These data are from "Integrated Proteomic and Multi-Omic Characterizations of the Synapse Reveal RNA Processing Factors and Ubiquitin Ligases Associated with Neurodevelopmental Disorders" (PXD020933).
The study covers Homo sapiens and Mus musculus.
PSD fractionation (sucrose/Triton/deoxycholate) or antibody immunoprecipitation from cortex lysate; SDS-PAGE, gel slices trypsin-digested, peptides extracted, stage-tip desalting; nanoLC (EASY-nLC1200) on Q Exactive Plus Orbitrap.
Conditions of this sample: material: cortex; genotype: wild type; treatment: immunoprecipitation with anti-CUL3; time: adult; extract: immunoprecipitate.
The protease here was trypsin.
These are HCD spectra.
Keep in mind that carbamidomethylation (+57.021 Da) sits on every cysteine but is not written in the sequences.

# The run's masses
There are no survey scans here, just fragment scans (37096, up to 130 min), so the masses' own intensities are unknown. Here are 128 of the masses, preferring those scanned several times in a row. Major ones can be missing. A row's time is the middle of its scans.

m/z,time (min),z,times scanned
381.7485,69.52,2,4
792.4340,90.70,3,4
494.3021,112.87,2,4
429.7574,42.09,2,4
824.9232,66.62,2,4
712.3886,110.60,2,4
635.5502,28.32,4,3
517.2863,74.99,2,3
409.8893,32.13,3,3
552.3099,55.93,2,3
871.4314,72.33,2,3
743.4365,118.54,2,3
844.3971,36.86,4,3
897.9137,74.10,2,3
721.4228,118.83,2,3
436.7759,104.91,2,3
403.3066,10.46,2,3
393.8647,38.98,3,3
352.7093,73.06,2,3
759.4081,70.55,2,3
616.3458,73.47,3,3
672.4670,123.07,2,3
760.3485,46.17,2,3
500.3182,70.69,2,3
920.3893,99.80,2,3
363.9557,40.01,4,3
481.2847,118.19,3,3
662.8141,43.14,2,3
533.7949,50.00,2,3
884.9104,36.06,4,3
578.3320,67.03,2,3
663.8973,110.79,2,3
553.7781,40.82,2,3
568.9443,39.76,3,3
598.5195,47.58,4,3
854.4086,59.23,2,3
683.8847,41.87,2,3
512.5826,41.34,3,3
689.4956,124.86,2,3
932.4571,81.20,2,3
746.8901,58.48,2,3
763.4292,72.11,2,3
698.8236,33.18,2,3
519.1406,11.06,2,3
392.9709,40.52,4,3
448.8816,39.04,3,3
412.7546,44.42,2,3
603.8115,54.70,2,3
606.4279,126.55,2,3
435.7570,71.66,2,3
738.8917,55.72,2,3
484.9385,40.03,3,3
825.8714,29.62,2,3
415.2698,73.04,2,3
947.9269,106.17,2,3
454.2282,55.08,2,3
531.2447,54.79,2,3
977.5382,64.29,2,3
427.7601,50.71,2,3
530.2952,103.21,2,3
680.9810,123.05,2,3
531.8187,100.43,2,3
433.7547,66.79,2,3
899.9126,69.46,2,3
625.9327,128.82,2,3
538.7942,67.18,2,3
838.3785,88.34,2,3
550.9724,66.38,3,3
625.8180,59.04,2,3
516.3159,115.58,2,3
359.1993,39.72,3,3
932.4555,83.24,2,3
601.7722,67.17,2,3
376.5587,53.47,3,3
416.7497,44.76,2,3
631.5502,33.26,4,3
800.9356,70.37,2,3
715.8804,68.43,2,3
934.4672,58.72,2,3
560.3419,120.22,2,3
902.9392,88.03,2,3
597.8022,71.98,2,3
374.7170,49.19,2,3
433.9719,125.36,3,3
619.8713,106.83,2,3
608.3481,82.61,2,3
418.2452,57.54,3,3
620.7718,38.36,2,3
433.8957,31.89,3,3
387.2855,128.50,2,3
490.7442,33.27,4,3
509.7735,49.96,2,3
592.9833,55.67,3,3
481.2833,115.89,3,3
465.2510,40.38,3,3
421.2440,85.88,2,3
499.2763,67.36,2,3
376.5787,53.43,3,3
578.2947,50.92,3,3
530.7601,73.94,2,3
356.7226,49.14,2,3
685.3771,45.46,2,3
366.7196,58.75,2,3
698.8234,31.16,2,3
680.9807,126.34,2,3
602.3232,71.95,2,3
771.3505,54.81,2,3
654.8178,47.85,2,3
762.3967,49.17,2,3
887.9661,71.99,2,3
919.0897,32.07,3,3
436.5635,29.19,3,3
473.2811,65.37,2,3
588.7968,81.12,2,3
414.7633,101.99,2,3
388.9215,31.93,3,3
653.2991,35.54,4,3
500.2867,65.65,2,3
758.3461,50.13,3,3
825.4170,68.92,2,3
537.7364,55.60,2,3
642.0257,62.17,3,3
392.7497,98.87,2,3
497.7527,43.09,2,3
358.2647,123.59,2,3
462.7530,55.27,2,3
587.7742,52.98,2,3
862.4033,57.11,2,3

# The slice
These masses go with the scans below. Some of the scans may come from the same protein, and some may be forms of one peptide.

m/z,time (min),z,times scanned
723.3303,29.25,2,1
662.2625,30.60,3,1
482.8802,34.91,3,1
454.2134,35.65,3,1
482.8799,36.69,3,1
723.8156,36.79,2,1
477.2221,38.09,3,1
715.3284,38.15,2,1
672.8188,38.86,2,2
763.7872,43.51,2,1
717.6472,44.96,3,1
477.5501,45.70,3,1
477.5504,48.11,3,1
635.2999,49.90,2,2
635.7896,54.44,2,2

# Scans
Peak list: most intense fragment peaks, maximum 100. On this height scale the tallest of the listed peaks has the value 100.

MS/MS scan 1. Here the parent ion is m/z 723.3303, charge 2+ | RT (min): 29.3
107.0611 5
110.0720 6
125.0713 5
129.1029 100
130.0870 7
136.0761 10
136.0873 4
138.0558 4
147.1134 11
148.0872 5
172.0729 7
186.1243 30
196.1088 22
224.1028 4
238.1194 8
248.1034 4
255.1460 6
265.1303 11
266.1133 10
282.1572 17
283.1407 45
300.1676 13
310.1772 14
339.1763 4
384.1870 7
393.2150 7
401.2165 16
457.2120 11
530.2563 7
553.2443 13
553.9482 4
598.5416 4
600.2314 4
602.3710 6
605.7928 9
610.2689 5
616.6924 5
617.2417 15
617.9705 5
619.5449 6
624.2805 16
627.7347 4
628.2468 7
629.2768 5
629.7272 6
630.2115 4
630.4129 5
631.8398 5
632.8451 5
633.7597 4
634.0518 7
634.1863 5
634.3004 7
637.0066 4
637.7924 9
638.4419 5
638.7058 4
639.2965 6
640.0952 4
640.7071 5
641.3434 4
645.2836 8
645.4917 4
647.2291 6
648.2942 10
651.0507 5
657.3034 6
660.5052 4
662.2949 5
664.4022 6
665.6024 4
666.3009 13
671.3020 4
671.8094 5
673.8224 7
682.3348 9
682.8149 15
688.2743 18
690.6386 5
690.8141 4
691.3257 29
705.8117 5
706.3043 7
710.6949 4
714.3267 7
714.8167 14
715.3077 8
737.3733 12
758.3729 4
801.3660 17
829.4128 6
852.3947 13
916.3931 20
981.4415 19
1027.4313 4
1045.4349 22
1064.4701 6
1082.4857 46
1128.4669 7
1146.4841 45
Proposed sequence: NGKTEDLACM(ox)YK
Confidence in the match: 90%
Protein: Cullin-3 (Cul3, Q9JLV5)
Peak assignments:
129.1029 y1-H2O
1082.4857 y9-CH4SO
1146.4841 y9
283.1407 b3-NH3
691.3257 p-CH4SO++
1045.4349 y8
916.3931 y7
981.4415 y8-CH4SO
688.2743 y5
282.1572 b3-H2O
801.3660 y6
401.2165 b4
624.2805 y5-CH4SO
617.2417 y4
310.1772 y2
714.8167 p-NH3++
553.2443 y4-CH4SO
666.3009 y11++
300.1676 b3
852.3947 y7-CH4SO
147.1134 y1
457.2120 y3
136.0761 Y immonium
637.7924 y10++
605.7928 y10-CH4SO++
645.2836 b6
393.2150 y3-CH4SO
530.2563 b5
634.3004 y11-CH4SO++
130.0870 y1-NH3
714.3267 p-H2O++
1128.4669 y9-H2O
384.1870 b4-NH3
172.0729 b2
829.4128 b8
657.3034 y11-H2O++
629.2768 y10-NH3++
758.3729 b7
1027.4313 y8-H2O

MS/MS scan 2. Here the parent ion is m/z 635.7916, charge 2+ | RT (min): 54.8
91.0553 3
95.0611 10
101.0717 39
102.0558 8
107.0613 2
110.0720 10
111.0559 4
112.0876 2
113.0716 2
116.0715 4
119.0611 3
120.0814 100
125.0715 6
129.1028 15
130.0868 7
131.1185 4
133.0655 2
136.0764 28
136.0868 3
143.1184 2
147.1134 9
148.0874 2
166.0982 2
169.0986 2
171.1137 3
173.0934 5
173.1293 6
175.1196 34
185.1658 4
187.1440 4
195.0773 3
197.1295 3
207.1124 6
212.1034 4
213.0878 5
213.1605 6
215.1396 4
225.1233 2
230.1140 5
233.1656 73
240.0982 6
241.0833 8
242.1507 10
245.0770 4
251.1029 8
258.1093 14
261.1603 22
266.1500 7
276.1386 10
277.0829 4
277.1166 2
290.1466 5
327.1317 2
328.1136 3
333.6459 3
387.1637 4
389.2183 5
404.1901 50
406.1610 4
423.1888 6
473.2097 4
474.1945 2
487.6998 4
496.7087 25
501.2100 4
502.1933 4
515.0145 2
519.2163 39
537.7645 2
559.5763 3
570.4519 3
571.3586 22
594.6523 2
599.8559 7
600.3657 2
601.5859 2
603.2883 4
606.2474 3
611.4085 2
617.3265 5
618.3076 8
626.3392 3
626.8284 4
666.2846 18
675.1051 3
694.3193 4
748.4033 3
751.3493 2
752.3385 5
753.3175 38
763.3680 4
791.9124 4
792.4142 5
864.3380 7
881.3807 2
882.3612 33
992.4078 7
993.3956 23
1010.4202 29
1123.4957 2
Proposed sequence: FLQESFN(deam)NDR
Confidence in the match: 99%
Protein: Cullin-3 (Cul3, Q9JLV5)
Peak assignments:
120.0814 F immonium
233.1656 a2
404.1901 y3
101.0717 Q immonium
519.2163 y4
753.3175 y6
175.1196 y1
882.3612 y7
1010.4202 y8
496.7087 y8-H2O++
993.3956 y8-NH3
261.1603 b2
666.2846 y5
258.1093 int. QE
242.1507 int. LQ
102.0558 E immonium
992.4078 y8-H2O
240.0982 int. QE-H2O
389.2183 b3
290.1466 y2
230.1140 int. QE-CO
387.1637 y3-NH3
501.2100 y4-H2O
502.1933 y4-NH3
333.6459 y5++
112.0876 R-NH3 immonium
1123.4957 y9

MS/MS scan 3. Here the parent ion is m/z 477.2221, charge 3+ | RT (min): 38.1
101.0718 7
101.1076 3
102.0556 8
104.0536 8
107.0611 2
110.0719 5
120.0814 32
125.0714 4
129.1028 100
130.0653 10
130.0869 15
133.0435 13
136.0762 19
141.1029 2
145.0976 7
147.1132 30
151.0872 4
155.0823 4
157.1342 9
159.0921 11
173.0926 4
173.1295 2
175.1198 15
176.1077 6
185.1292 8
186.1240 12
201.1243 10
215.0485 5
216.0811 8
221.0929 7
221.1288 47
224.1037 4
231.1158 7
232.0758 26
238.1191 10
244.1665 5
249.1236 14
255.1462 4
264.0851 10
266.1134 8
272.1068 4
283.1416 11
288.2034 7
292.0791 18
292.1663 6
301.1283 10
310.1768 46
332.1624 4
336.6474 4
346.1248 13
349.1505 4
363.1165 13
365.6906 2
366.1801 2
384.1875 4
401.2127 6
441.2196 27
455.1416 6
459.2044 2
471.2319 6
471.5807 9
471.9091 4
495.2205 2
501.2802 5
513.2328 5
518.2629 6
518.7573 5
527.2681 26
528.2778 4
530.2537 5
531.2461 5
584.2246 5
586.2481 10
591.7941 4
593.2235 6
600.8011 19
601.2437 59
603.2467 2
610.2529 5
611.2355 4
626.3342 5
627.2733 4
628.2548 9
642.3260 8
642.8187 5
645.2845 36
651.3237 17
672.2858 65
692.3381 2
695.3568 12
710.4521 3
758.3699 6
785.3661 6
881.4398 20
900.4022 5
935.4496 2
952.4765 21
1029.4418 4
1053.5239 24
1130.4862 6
Against scan 1, this peptide measures about 16.00 Da lighter. Recurring here: scan 1's b4, b5, b6, b7, y1 and y2. Moved by the same mass: scan 1's y3 to 441.2196, y4 to 601.2437, y5 to 672.2858, y6 to 785.3661, y7 to 900.4022.
Proposed sequence: NGKTEDLACMYK
Confidence in the match: 99%
Protein: Cullin-3 (Cul3, Q9JLV5)
Peak assignments:
129.1028 y1-H2O
672.2858 y5
601.2437 y4
310.1768 y2
645.2845 b6
147.1132 y1
441.2196 y3
136.0762 Y immonium
130.0869 y1-NH3
346.1248 int. TED
363.1165 int. ACM
133.0435 C(cam) immonium
283.1416 b3-NH3
301.1283 y4++
628.2548 b6-NH3
102.0556 E immonium
104.0536 M immonium
455.1416 int. CMY
758.3699 b7
785.3661 y6
292.1663 y2-H2O
1130.4862 y9
401.2127 b4
900.4022 y7
584.2246 y4-NH3
530.2537 b5
513.2328 b5-NH3
627.2733 b6-H2O
384.1875 b4-NH3
336.6474 y5++
1029.4418 y8
101.1076 K immonium
495.2205 b9++

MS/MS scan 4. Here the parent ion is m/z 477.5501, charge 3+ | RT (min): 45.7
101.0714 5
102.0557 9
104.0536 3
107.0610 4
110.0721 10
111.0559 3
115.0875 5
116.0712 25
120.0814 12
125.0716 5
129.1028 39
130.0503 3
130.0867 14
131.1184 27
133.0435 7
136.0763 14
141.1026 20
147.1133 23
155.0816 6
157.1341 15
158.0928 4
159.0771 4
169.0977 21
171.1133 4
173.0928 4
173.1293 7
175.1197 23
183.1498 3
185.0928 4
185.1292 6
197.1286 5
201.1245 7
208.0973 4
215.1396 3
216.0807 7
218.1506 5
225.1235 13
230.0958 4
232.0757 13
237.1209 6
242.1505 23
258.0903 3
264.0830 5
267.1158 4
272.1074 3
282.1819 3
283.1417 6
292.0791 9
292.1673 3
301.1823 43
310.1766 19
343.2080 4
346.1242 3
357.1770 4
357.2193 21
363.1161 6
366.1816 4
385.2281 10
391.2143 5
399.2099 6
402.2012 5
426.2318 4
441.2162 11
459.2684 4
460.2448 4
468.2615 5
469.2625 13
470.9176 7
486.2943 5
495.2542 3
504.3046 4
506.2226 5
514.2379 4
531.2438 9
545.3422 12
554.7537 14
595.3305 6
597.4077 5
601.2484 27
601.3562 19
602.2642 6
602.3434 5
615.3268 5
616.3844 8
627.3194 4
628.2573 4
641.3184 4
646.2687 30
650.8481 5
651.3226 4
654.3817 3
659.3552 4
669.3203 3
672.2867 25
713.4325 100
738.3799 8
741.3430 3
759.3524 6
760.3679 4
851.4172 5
Compared with scan 3, the neutral mass is about 0.98 Da heavier. The peaks in common include that scan's y1, y2, y3, y4 and y5. Shifted by that mass: scan 3's b4 to 402.2012, b5 to 531.2438, b6 to 646.2687, b7 to 759.3524.
Proposed sequence: N(deam)GKTEDLACMYK
Confidence in the match: 98%
Protein: Cullin-3 (Cul3, Q9JLV5)
Peak assignments:
129.1028 y1-H2O
646.2687 b6
601.2484 y4
672.2867 y5
147.1133 y1
310.1766 y2
136.0763 Y immonium
130.0867 y1-NH3
441.2162 y3
102.0557 E immonium
531.2438 b5
133.0435 C(cam) immonium
759.3524 b7
363.1161 int. ACM
283.1417 b3-H2O
506.2226 y8-H2O++
402.2012 b4
628.2573 b6-H2O
741.3430 b7-H2O
292.1673 y2-H2O
346.1242 int. TED
104.0536 M immonium

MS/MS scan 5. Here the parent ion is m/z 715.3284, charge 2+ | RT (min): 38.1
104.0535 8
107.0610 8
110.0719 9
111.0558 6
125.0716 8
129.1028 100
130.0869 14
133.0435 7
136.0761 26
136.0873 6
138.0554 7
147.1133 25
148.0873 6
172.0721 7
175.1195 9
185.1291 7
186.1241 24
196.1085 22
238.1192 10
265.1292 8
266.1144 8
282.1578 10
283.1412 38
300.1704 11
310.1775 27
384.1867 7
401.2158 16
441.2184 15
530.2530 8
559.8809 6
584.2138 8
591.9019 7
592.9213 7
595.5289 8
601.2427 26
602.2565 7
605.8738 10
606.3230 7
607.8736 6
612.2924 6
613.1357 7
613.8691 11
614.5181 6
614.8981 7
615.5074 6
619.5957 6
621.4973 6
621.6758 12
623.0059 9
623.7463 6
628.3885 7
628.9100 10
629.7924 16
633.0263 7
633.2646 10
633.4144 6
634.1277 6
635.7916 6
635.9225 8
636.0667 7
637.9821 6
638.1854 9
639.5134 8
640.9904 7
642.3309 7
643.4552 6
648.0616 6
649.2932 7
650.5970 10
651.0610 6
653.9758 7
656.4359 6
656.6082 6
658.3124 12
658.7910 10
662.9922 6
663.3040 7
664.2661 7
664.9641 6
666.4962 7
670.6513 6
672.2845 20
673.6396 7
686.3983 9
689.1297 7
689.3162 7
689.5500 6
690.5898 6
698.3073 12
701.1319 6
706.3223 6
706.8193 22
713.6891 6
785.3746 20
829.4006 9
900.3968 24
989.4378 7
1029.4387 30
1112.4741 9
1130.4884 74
Same neutral mass as scan 3, at another charge and at about the same time. Recurring here: scan 3's y2, y3, y4, y5, y6, y7, y8 and y9.
Proposed sequence: NGKTEDLACMYK
Confidence in the match: 99%
Protein: Cullin-3 (Cul3, Q9JLV5)
Peak assignments:
129.1028 y1-H2O
1130.4884 y9
283.1412 b3-NH3
1029.4387 y8
310.1775 y2
136.0761 Y immonium
601.2427 y4
147.1133 y1
186.1241 int. GK
900.3968 y7
706.8193 p-NH3++
672.2845 y5
785.3746 y6
629.7924 y10++
401.2158 b4
441.2184 y3
130.0869 y1-NH3
658.3124 y11++
300.1704 b3
282.1578 b3-H2O
633.2646 b11-H2O++
829.4006 b8
1112.4741 y9-H2O
530.2530 b5
104.0535 M immonium
172.0721 b2
185.1291 int. LA
989.4378 b9
384.1867 b4-NH3
649.2932 y11-H2O++
133.0435 C(cam) immonium
706.3223 p-H2O++

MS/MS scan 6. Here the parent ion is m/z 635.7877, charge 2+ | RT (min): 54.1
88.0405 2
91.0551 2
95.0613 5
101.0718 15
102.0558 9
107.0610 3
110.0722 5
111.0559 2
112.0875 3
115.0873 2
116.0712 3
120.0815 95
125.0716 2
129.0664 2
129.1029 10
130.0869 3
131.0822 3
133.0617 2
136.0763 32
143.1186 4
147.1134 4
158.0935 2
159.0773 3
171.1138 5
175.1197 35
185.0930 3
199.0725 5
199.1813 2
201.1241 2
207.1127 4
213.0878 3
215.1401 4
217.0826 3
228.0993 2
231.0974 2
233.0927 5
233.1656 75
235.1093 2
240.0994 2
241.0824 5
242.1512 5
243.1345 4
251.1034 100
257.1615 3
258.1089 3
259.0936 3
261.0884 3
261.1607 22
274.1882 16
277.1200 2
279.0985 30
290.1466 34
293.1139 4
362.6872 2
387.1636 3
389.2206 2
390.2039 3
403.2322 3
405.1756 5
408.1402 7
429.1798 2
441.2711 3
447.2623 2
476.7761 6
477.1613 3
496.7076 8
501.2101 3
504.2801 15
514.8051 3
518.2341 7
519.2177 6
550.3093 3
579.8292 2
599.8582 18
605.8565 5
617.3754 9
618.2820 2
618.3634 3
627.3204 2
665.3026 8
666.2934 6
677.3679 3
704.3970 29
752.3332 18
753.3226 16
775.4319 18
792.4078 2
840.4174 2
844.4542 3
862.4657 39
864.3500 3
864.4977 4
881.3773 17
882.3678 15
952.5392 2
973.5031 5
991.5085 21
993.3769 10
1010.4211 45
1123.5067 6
Same precursor as scan 2. A modification may sit on another residue here, which would move the fragments between the two sites. The peaks in common include scan 2's b2, y1, y2, y8 and y9.
Proposed sequence: FLQ(deam)ESFNNDR
Confidence in the match: 75%
Not ruled out: FLQESFNN(deam)DR (20%)
Localization is not certain.
Protein: Cullin-3 (Cul3, Q9JLV5)
Peak assignments, assuming the first:
120.0815 F immonium
233.1656 a2
1010.4211 y8
175.1197 y1
290.1466 y2
261.1607 b2
752.3332 y6
881.3773 y7
102.0558 E immonium
496.7076 y8-H2O++
665.3026 y5
518.2341 y4
1123.5067 y9
390.2039 b3
864.3500 y7-NH3
387.1636 y3-NH3
112.0875 R-NH3 immonium
501.2101 y4-NH3
88.0405 D immonium
158.0935 y1-NH3

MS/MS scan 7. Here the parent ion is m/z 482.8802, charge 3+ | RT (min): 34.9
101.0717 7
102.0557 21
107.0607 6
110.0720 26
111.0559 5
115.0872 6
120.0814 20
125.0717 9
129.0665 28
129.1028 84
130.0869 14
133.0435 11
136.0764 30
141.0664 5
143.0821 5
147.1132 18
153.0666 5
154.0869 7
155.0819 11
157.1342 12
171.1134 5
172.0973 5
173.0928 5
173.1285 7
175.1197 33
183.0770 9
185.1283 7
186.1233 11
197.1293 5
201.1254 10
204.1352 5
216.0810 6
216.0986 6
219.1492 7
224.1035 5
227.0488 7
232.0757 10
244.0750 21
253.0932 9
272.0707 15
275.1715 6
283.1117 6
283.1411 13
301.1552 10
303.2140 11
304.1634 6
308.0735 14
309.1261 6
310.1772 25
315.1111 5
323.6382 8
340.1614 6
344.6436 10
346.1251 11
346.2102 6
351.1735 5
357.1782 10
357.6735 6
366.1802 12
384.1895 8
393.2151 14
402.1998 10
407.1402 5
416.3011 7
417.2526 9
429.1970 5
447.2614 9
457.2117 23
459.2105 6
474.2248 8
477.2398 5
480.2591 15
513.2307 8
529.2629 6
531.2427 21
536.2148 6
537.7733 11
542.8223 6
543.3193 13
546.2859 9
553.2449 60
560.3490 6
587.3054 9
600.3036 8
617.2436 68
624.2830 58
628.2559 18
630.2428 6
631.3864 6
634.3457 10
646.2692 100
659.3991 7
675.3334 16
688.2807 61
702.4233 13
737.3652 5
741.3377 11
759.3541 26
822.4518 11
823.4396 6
Against scan 1, the neutral mass is about 0.97 Da heavier. Recurring here: scan 1's y1, y2, y3, y4 and y5. Moved by the same mass: scan 1's b4 to 402.1998, b6 to 646.2692, b7 to 759.3541.
Proposed sequence: N(deam)GKTEDLACM(ox)YK
Confidence in the match: 98%
Protein: Cullin-3 (Cul3, Q9JLV5)
Peak assignments:
646.2692 b6
129.1028 y1-H2O
617.2436 y4
688.2807 y5
553.2449 y4-CH4SO
624.2830 y5-CH4SO
136.0764 Y immonium
759.3541 b7
310.1772 y2
457.2117 y3
102.0557 E immonium
531.2427 b5
147.1132 y1
628.2559 b6-H2O
130.0869 y1-NH3
393.2151 y3-CH4SO
283.1411 b3-H2O
133.0435 C(cam) immonium
346.1251 int. TED
741.3377 b7-H2O
402.1998 b4
301.1552 b3
344.6436 y5++
513.2307 b5-H2O
323.6382 b6++
384.1895 b4-H2O
459.2105 int. TEDL
309.1261 y4++
737.3652 y6-CH4SO
429.1970 int. EDLA

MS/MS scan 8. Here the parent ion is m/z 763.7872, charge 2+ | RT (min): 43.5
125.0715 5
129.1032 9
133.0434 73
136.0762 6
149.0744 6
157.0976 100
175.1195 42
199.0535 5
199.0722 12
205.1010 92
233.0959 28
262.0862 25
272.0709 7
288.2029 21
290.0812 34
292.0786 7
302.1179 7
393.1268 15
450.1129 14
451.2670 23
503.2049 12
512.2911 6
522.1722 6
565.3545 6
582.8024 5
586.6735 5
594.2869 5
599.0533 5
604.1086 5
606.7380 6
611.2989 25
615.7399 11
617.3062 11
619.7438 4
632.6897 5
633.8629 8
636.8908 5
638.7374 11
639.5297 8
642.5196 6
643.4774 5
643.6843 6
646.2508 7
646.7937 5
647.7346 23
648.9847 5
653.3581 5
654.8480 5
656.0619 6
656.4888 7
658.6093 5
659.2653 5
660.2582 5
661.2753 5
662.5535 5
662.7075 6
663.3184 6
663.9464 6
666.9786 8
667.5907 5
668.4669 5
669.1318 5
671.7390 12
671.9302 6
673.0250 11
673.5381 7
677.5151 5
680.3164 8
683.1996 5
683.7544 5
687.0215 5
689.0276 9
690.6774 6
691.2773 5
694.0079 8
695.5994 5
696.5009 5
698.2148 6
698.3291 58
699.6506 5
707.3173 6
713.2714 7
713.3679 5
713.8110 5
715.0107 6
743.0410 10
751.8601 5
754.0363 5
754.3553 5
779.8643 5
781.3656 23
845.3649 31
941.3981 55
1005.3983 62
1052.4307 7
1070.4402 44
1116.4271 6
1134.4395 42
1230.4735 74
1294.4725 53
Proposed sequence: TMCECM(ox)SCYLR
Confidence in the match: 99%
Protein: Cullin-3 (Cul3, Q9JLV5)
Peak assignments:
205.1010 a2
1230.4735 y9-CH4SO
133.0434 C(cam) immonium
1005.3983 y7
698.3291 y5
941.3981 y7-CH4SO
1294.4725 y9
1070.4402 y8-CH4SO
1134.4395 y8
175.1195 y1
845.3649 y6
233.0959 b2
611.2989 y4
781.3656 y6-CH4SO
451.2670 y3
647.7346 y9++
288.2029 y2
393.1268 b3
450.1129 int. CEC
503.2049 y7++
615.7399 y9-CH4SO++
638.7374 y9-H2O++
680.3164 y5-H2O
136.0762 Y immonium
1116.4271 y8-H2O
522.1722 b4

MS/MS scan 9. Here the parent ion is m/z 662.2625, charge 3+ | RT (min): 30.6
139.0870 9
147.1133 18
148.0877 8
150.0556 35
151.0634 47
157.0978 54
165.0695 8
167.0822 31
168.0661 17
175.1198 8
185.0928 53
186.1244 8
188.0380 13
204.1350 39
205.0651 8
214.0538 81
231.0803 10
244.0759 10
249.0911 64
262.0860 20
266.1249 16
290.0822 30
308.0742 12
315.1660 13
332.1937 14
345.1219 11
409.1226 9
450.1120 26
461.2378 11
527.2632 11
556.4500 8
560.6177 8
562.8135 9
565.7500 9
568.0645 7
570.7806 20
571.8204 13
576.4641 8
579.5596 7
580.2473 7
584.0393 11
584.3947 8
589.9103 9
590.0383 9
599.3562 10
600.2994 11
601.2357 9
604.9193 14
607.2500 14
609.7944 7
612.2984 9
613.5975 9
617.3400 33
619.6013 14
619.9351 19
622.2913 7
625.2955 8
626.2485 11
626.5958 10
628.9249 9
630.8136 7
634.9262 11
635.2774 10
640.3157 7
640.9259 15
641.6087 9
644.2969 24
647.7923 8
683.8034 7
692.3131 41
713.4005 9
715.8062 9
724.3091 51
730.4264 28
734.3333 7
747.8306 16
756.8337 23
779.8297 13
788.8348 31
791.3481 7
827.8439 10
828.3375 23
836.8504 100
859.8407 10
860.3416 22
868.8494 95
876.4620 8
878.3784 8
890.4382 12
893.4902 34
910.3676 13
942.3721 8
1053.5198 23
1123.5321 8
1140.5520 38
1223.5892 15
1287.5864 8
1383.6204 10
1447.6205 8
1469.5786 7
Proposed sequence: TM(ox)CECM(ox)SCYLREQGK
Confidence in the match: 99%
Protein: Cullin-3 (Cul3, Q9JLV5)
Peak assignments:
836.8504 y13-CH4SO++
868.8494 y13++
249.0911 b2
185.0928 b2-CH4SO
724.3091 y11++
692.3131 y11-CH4SO++
204.1350 y2
1140.5520 y9
893.4902 y7
617.3400 y5
788.8348 y12++
730.4264 y6
450.1120 int. CEC
644.2969 y10++
756.8337 y12-CH4SO++
1053.5198 y8
860.3416 y13-NH3++
570.7806 y9++
147.1133 y1
1223.5892 y10-CH4SO
332.1937 y3
315.1660 y3-NH3
779.8297 y12-H2O++
910.3676 y14-CH4SO++
461.2378 y4
345.1219 b3-CH4SO
527.2632 y8++
859.8407 y13-H2O++
231.0803 b2-H2O
1383.6204 y11-CH4SO
409.1226 b3
612.2984 y10-CH4SO++
715.8062 y11-NH3++
713.4005 y6-NH3
1123.5321 y9-NH3
186.1244 y2-H2O
942.3721 y14++
876.4620 y7-NH3
1447.6205 y11
1287.5864 y10

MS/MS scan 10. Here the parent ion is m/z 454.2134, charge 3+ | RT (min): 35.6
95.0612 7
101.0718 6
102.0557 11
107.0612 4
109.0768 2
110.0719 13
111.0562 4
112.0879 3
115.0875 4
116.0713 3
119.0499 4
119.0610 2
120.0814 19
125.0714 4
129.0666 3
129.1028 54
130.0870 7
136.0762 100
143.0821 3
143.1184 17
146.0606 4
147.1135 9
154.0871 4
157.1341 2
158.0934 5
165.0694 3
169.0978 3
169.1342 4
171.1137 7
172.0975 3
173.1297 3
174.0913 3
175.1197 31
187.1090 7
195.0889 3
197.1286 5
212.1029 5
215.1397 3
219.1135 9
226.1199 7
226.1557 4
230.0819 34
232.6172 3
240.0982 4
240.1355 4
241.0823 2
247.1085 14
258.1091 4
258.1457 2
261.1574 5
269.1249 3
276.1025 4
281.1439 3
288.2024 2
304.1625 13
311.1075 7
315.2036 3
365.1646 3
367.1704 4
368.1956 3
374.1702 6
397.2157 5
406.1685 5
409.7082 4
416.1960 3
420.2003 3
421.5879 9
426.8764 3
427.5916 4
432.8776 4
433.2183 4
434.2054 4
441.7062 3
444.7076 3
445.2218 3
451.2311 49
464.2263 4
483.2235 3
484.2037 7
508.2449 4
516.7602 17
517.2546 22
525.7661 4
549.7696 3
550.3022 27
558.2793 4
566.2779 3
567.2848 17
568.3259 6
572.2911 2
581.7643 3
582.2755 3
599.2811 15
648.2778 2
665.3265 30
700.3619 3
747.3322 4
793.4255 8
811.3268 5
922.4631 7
Proposed sequence: FM(diox)QEKDVFER
Confidence in the match: 90%
Protein: Cullin-3 (Cul3, Q9JLV5)
Peak assignments:
451.2311 y3
175.1197 y1
665.3265 y5
550.3022 y4
517.2546 y8-NH3++
120.0814 F immonium
516.7602 y8-H2O++
304.1625 y2
102.0557 E immonium
793.4255 y6
311.1075 b2
226.1199 y3++
922.4631 y7
101.0718 Q immonium
406.1685 b6++
811.3268 b6
397.2157 y6++
158.0934 y1-NH3
433.2183 y3-H2O
525.7661 y8++
434.2054 y3-NH3
112.0879 R-NH3 immonium

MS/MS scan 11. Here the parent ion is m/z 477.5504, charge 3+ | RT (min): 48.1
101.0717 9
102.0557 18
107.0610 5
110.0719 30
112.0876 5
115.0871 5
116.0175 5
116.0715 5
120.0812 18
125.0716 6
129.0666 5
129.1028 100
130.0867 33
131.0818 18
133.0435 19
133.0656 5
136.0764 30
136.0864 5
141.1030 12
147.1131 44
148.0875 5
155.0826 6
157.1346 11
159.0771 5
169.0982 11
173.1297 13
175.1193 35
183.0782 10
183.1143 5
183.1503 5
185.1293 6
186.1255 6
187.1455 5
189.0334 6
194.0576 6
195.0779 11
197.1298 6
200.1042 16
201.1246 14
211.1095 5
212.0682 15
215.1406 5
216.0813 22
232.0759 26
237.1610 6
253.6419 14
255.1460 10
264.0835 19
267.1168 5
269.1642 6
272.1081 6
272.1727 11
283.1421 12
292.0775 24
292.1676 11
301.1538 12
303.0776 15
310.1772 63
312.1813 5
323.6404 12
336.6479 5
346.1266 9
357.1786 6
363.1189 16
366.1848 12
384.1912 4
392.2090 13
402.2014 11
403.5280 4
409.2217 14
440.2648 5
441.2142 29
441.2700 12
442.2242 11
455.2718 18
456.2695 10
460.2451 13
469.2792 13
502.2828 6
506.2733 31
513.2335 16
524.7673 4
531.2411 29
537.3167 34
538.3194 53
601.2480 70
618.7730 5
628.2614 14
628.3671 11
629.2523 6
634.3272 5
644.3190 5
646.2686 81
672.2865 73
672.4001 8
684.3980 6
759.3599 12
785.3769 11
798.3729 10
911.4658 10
The same precursor as scan 4, but 2 min later. The peaks in common include that scan's b5, b6, b7, y1, y2, y3, y4 and y5.
Proposed sequence: N(deam)GKTEDLACMYK
Confidence in the match: 98%
Protein: Cullin-3 (Cul3, Q9JLV5)
Peak assignments:
129.1028 y1-H2O
646.2686 b6
672.2865 y5
601.2480 y4
310.1772 y2
147.1131 y1
130.0867 y1-NH3
136.0764 Y immonium
531.2411 b5
441.2142 y3
133.0435 C(cam) immonium
102.0557 E immonium
363.1189 int. ACM
513.2335 b5-H2O
628.2614 b6-H2O
323.6404 b6++
759.3599 b7
301.1538 b3
283.1421 b3-H2O
785.3769 y6
402.2014 b4
292.1676 y2-H2O
346.1266 int. TED
629.2523 b6-NH3
336.6479 y5++
384.1912 b4-H2O

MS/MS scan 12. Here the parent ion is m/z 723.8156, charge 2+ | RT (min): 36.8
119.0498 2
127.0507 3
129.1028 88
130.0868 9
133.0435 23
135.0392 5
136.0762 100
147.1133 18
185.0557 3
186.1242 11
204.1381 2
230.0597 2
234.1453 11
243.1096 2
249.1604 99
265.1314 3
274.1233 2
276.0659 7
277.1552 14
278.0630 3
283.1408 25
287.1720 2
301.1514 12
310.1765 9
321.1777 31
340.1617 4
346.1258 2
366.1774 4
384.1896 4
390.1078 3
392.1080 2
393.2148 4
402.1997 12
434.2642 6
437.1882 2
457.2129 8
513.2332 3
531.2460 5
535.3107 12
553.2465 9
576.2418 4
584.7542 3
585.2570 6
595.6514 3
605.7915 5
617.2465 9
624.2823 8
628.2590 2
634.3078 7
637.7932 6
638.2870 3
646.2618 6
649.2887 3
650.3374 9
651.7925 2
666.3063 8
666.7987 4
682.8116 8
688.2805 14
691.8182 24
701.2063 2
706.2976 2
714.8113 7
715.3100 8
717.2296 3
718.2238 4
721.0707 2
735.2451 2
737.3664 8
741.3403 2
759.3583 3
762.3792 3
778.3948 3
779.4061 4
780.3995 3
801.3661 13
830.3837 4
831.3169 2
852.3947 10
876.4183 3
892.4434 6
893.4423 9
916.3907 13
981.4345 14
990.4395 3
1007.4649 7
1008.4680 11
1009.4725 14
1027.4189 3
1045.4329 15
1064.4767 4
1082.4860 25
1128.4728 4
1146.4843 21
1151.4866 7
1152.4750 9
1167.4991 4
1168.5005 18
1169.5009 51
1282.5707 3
Same neutral mass as scan 7, in a different charge state, but 2 min later. Recurring here: scan 7's b5, b6, b7, y1, y2, y3, y4 and y5.
Proposed sequence: N(deam)GKTEDLACM(ox)YK
Confidence in the match: 99%
Protein: Cullin-3 (Cul3, Q9JLV5)
Peak assignments:
136.0762 Y immonium
129.1028 y1-H2O
283.1408 b3-H2O
1082.4860 y9-CH4SO
691.8182 p-CH4SO++
133.0435 C(cam) immonium
1146.4843 y9
147.1133 y1
1045.4329 y8
688.2805 y5
981.4345 y8-CH4SO
801.3661 y6
916.3907 y7
402.1997 b4
301.1514 b3
852.3947 y7-CH4SO
617.2465 y4
130.0868 y1-NH3
553.2465 y4-CH4SO
310.1765 y2
737.3664 y6-CH4SO
624.2823 y5-CH4SO
666.3063 y11++
457.2129 y3
715.3100 p-NH3++
714.8113 p-H2O++
634.3078 y11-CH4SO++
646.2618 b6
637.7932 y10++
531.2460 b5
605.7915 y10-CH4SO++
393.2148 y3-CH4SO
1128.4728 y9-H2O
384.1896 b4-H2O
830.3837 b8
759.3583 b7
513.2332 b5-H2O
1027.4189 y8-H2O
287.1720 int. GKT
346.1258 int. TED
741.3403 b7-H2O
628.2590 b6-H2O

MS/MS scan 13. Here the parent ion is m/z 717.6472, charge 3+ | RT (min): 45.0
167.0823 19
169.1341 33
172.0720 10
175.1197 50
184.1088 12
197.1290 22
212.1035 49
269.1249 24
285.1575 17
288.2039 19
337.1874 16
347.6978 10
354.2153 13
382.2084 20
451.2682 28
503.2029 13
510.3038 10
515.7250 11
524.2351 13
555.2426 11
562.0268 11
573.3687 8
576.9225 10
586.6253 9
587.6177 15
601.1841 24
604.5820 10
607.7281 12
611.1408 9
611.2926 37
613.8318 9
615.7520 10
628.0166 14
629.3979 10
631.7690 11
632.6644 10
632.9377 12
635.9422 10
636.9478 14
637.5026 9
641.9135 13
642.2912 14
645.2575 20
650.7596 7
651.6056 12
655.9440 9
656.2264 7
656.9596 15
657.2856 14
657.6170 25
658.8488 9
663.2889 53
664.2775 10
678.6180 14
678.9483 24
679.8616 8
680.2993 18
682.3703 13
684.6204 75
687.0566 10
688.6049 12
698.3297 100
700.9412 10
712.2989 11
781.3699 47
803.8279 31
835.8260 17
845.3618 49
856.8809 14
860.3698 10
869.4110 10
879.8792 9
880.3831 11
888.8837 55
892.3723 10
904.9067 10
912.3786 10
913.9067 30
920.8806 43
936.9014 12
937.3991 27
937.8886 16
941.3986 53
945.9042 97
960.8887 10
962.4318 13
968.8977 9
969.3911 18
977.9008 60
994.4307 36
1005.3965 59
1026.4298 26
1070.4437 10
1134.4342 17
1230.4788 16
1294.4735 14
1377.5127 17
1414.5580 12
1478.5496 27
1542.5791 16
Against scan 8, this peptide measures about 624.36 Da heavier. The peaks in common include that scan's y3, y4, y5, y6, y7, y7++, y8 and y9.
Proposed sequence: VPNGLKTM(ox)CECM(ox)SCYLR
Confidence in the match: 99%
Protein: Cullin-3 (Cul3, Q9JLV5)
Peak assignments:
698.3297 y5
945.9042 y15-CH4SO++
684.6204 y16+++
977.9008 y15++
1005.3965 y7
888.8837 y14-CH4SO++
941.3986 y7-CH4SO
175.1197 y1
845.3618 y6
781.3699 y6-CH4SO
920.8806 y14++
611.2926 y4
994.4307 y16-CH4SO++
169.1341 a2
803.8279 y12-CH4SO++
451.2682 y3
1478.5496 y11-CH4SO
1026.4298 y16++
269.1249 int. PNG
197.1290 b2
382.2084 int. PNGL
288.2039 y2
969.3911 y15-NH3++
1377.5127 y10-CH4SO
835.8260 y12++
285.1575 int. NGL
1134.4342 y8
1230.4788 y9-CH4SO
1294.4735 y9
503.2029 y7++
892.3723 y13++
912.3786 y14-NH3++
1070.4437 y8-CH4SO
510.3038 int. PNGLK
860.3698 y13-CH4SO++
968.8977 y15-H2O++

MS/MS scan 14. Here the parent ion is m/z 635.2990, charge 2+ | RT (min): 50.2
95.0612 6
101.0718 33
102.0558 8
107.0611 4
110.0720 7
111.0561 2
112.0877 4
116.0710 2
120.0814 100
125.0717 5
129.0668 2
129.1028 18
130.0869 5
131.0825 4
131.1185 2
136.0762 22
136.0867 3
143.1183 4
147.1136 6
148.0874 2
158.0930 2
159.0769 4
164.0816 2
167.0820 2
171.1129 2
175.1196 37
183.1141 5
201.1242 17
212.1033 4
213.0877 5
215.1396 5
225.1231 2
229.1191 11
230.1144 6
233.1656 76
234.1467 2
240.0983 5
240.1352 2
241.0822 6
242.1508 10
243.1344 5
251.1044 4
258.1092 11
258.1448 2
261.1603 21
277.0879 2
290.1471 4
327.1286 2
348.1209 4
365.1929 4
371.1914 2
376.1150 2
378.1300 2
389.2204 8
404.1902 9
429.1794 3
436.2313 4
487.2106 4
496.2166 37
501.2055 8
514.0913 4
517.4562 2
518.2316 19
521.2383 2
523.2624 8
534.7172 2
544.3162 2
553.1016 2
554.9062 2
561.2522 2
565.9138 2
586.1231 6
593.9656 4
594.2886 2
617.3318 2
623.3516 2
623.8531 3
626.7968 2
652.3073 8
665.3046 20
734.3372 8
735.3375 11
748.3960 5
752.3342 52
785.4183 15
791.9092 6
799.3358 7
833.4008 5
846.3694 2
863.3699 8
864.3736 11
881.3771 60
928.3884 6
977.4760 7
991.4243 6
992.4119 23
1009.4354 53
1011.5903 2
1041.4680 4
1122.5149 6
Relative to scan 2, this peptide measures about 0.99 Da lighter. Shared peaks include scan 2's b2, b3, y1, y2 and y3. Shifted by that mass: that scan's y4 to 518.2316, y5 to 665.3046, y6 to 752.3342, y7 to 881.3771, y8 to 1009.4354.
Proposed sequence: FLQESFNNDR
Confidence in the match: 99%
Protein: Cullin-3 (Cul3, Q9JLV5)
Peak assignments:
120.0814 F immonium
233.1656 a2
881.3771 y7
1009.4354 y8
752.3342 y6
175.1196 y1
496.2166 y8-H2O++
101.0718 Q immonium
992.4119 y8-NH3
261.1603 b2
665.3046 y5
518.2316 y4
735.3375 b6-NH3
258.1092 int. QE
242.1508 int. LQ
404.1902 y3
863.3699 y7-H2O
389.2204 b3
102.0558 E immonium
501.2055 y4-NH3
230.1144 int. QE-CO
991.4243 y8-H2O
1122.5149 y9
240.0983 int. QE-H2O
290.1471 y2
112.0877 R-NH3 immonium
158.0930 y1-NH3
371.1914 int. LQE

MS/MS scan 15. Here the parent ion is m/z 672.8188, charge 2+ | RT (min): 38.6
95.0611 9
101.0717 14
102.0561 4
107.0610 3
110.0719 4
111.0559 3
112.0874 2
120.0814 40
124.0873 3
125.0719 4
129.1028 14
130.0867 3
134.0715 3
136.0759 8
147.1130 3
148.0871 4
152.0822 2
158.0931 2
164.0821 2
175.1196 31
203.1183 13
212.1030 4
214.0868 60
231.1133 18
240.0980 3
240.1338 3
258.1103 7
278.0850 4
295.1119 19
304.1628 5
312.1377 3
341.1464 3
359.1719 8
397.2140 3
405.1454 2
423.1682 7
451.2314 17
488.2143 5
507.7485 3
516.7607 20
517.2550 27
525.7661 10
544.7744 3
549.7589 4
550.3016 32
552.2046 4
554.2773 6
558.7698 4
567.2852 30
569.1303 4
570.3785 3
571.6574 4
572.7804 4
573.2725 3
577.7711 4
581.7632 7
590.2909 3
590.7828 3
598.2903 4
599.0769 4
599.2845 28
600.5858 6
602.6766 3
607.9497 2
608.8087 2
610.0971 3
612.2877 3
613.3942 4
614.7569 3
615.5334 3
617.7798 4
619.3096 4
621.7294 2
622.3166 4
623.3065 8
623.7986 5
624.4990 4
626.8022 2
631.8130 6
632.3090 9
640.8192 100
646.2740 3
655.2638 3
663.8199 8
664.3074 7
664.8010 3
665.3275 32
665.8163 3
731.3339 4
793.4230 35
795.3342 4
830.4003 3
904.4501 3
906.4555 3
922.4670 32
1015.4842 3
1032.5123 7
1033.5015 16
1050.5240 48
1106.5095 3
Compared with scan 10, this peptide measures about 16.00 Da lighter. The peaks in common include scan 10's y2, y3, y4, y5, y6, y6++, y7 and y8++. Moved by the same mass: that scan's b2 to 295.1119, b6 to 795.3342.
Proposed sequence: FM(ox)QEKDVFER
Confidence in the match: 99%
Protein: Cullin-3 (Cul3, Q9JLV5)
Peak assignments:
640.8192 p-CH4SO++
1050.5240 y8
120.0814 F immonium
793.4230 y6
922.4670 y7
550.3016 y4
665.3275 y5
175.1196 y1
567.2852 y9-CH4SO++
599.2845 y9++
517.2550 y8-NH3++
516.7607 y8-H2O++
295.1119 b2
231.1133 b2-CH4SO
451.2314 y3
1033.5015 y8-NH3
101.0717 Q immonium
525.7661 y8++
663.8199 p-H2O++
359.1719 b3-CH4SO
258.1103 int. QE
1032.5123 y8-H2O
664.3074 p-NH3++
423.1682 b3
488.2143 b4-CH4SO
304.1628 y2
795.3342 b6
102.0561 E immonium
731.3339 b6-CH4SO
904.4501 y7-H2O
240.0980 int. QE-H2O
397.2140 y6++
158.0931 y1-NH3
112.0874 R-NH3 immonium
405.1454 int. M(ox)QE

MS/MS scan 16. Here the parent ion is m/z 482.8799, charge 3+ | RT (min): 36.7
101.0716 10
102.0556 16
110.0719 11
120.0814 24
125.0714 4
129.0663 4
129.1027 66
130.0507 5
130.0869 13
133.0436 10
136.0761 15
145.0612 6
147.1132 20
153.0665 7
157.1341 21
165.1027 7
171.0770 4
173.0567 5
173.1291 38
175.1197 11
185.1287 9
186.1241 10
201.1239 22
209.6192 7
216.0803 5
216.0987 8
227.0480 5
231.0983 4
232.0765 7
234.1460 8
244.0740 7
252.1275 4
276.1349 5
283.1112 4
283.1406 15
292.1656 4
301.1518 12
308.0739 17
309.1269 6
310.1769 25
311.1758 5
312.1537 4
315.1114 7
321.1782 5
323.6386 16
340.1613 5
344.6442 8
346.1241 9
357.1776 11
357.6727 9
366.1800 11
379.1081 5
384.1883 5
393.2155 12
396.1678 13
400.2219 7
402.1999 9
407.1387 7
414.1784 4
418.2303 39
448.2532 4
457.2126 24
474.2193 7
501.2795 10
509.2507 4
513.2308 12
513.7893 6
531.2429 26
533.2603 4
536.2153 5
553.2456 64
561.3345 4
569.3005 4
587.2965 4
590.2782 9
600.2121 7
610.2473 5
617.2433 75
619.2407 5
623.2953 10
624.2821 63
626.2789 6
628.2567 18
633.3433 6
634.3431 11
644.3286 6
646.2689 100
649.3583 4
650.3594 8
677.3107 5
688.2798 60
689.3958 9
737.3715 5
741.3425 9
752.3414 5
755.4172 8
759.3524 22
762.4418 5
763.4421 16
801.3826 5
The same precursor as scan 7, but 2 min later. The peaks in common include that scan's b7, y1, y2, y3, y4, y4++, y5 and y5++.
Proposed sequence: N(deam)GKTEDLACM(ox)YK
Confidence in the match: 99%
Protein: Cullin-3 (Cul3, Q9JLV5)
Peak assignments:
646.2689 b6
617.2433 y4
129.1027 y1-H2O
553.2456 y4-CH4SO
624.2821 y5-CH4SO
688.2798 y5
531.2429 b5
310.1769 y2
457.2126 y3
759.3524 b7
147.1132 y1
628.2567 b6-H2O
102.0556 E immonium
323.6386 b6++
136.0761 Y immonium
283.1406 b3-H2O
130.0869 y1-NH3
393.2155 y3-CH4SO
513.2308 b5-H2O
301.1518 b3
133.0436 C(cam) immonium
741.3425 b7-H2O
402.1999 b4
346.1241 int. TED
344.6442 y5++
600.2121 y4-NH3
474.2193 int. KTED
145.0612 a2
309.1269 y4++
737.3715 y6-CH4SO
384.1883 b4-H2O
173.0567 b2
292.1656 y2-H2O

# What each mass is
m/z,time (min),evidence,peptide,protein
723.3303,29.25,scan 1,NGKTEDLACM(ox)YK,Cul3
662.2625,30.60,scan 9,TM(ox)CECM(ox)SCYLREQGK,Cul3
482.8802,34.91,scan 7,N(deam)GKTEDLACM(ox)YK,Cul3
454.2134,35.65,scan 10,FM(diox)QEKDVFER,Cul3
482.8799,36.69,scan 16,N(deam)GKTEDLACM(ox)YK,Cul3
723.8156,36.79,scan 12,N(deam)GKTEDLACM(ox)YK,Cul3
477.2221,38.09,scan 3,NGKTEDLACMYK,Cul3
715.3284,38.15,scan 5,NGKTEDLACMYK,Cul3
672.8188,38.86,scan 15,FM(ox)QEKDVFER,Cul3
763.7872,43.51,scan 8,TMCECM(ox)SCYLR,Cul3
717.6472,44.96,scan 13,VPNGLKTM(ox)CECM(ox)SCYLR,Cul3
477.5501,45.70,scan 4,N(deam)GKTEDLACMYK,Cul3
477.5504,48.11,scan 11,N(deam)GKTEDLACMYK,Cul3
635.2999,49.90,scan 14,FLQESFNNDR,Cul3
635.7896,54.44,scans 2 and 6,FLQESFN(deam)NDR,Cul3

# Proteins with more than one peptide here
- Scans 1, 2, 3, 4, 5, 6, 7, 8, 9, 10, 11, 12, 13, 14, 15 and 16: 6 peptides of Cullin-3 (Cul3, Q9JLV5). These scans cover residues 290-301, 306-326, 355-364 and 421-430 of its 768 residues.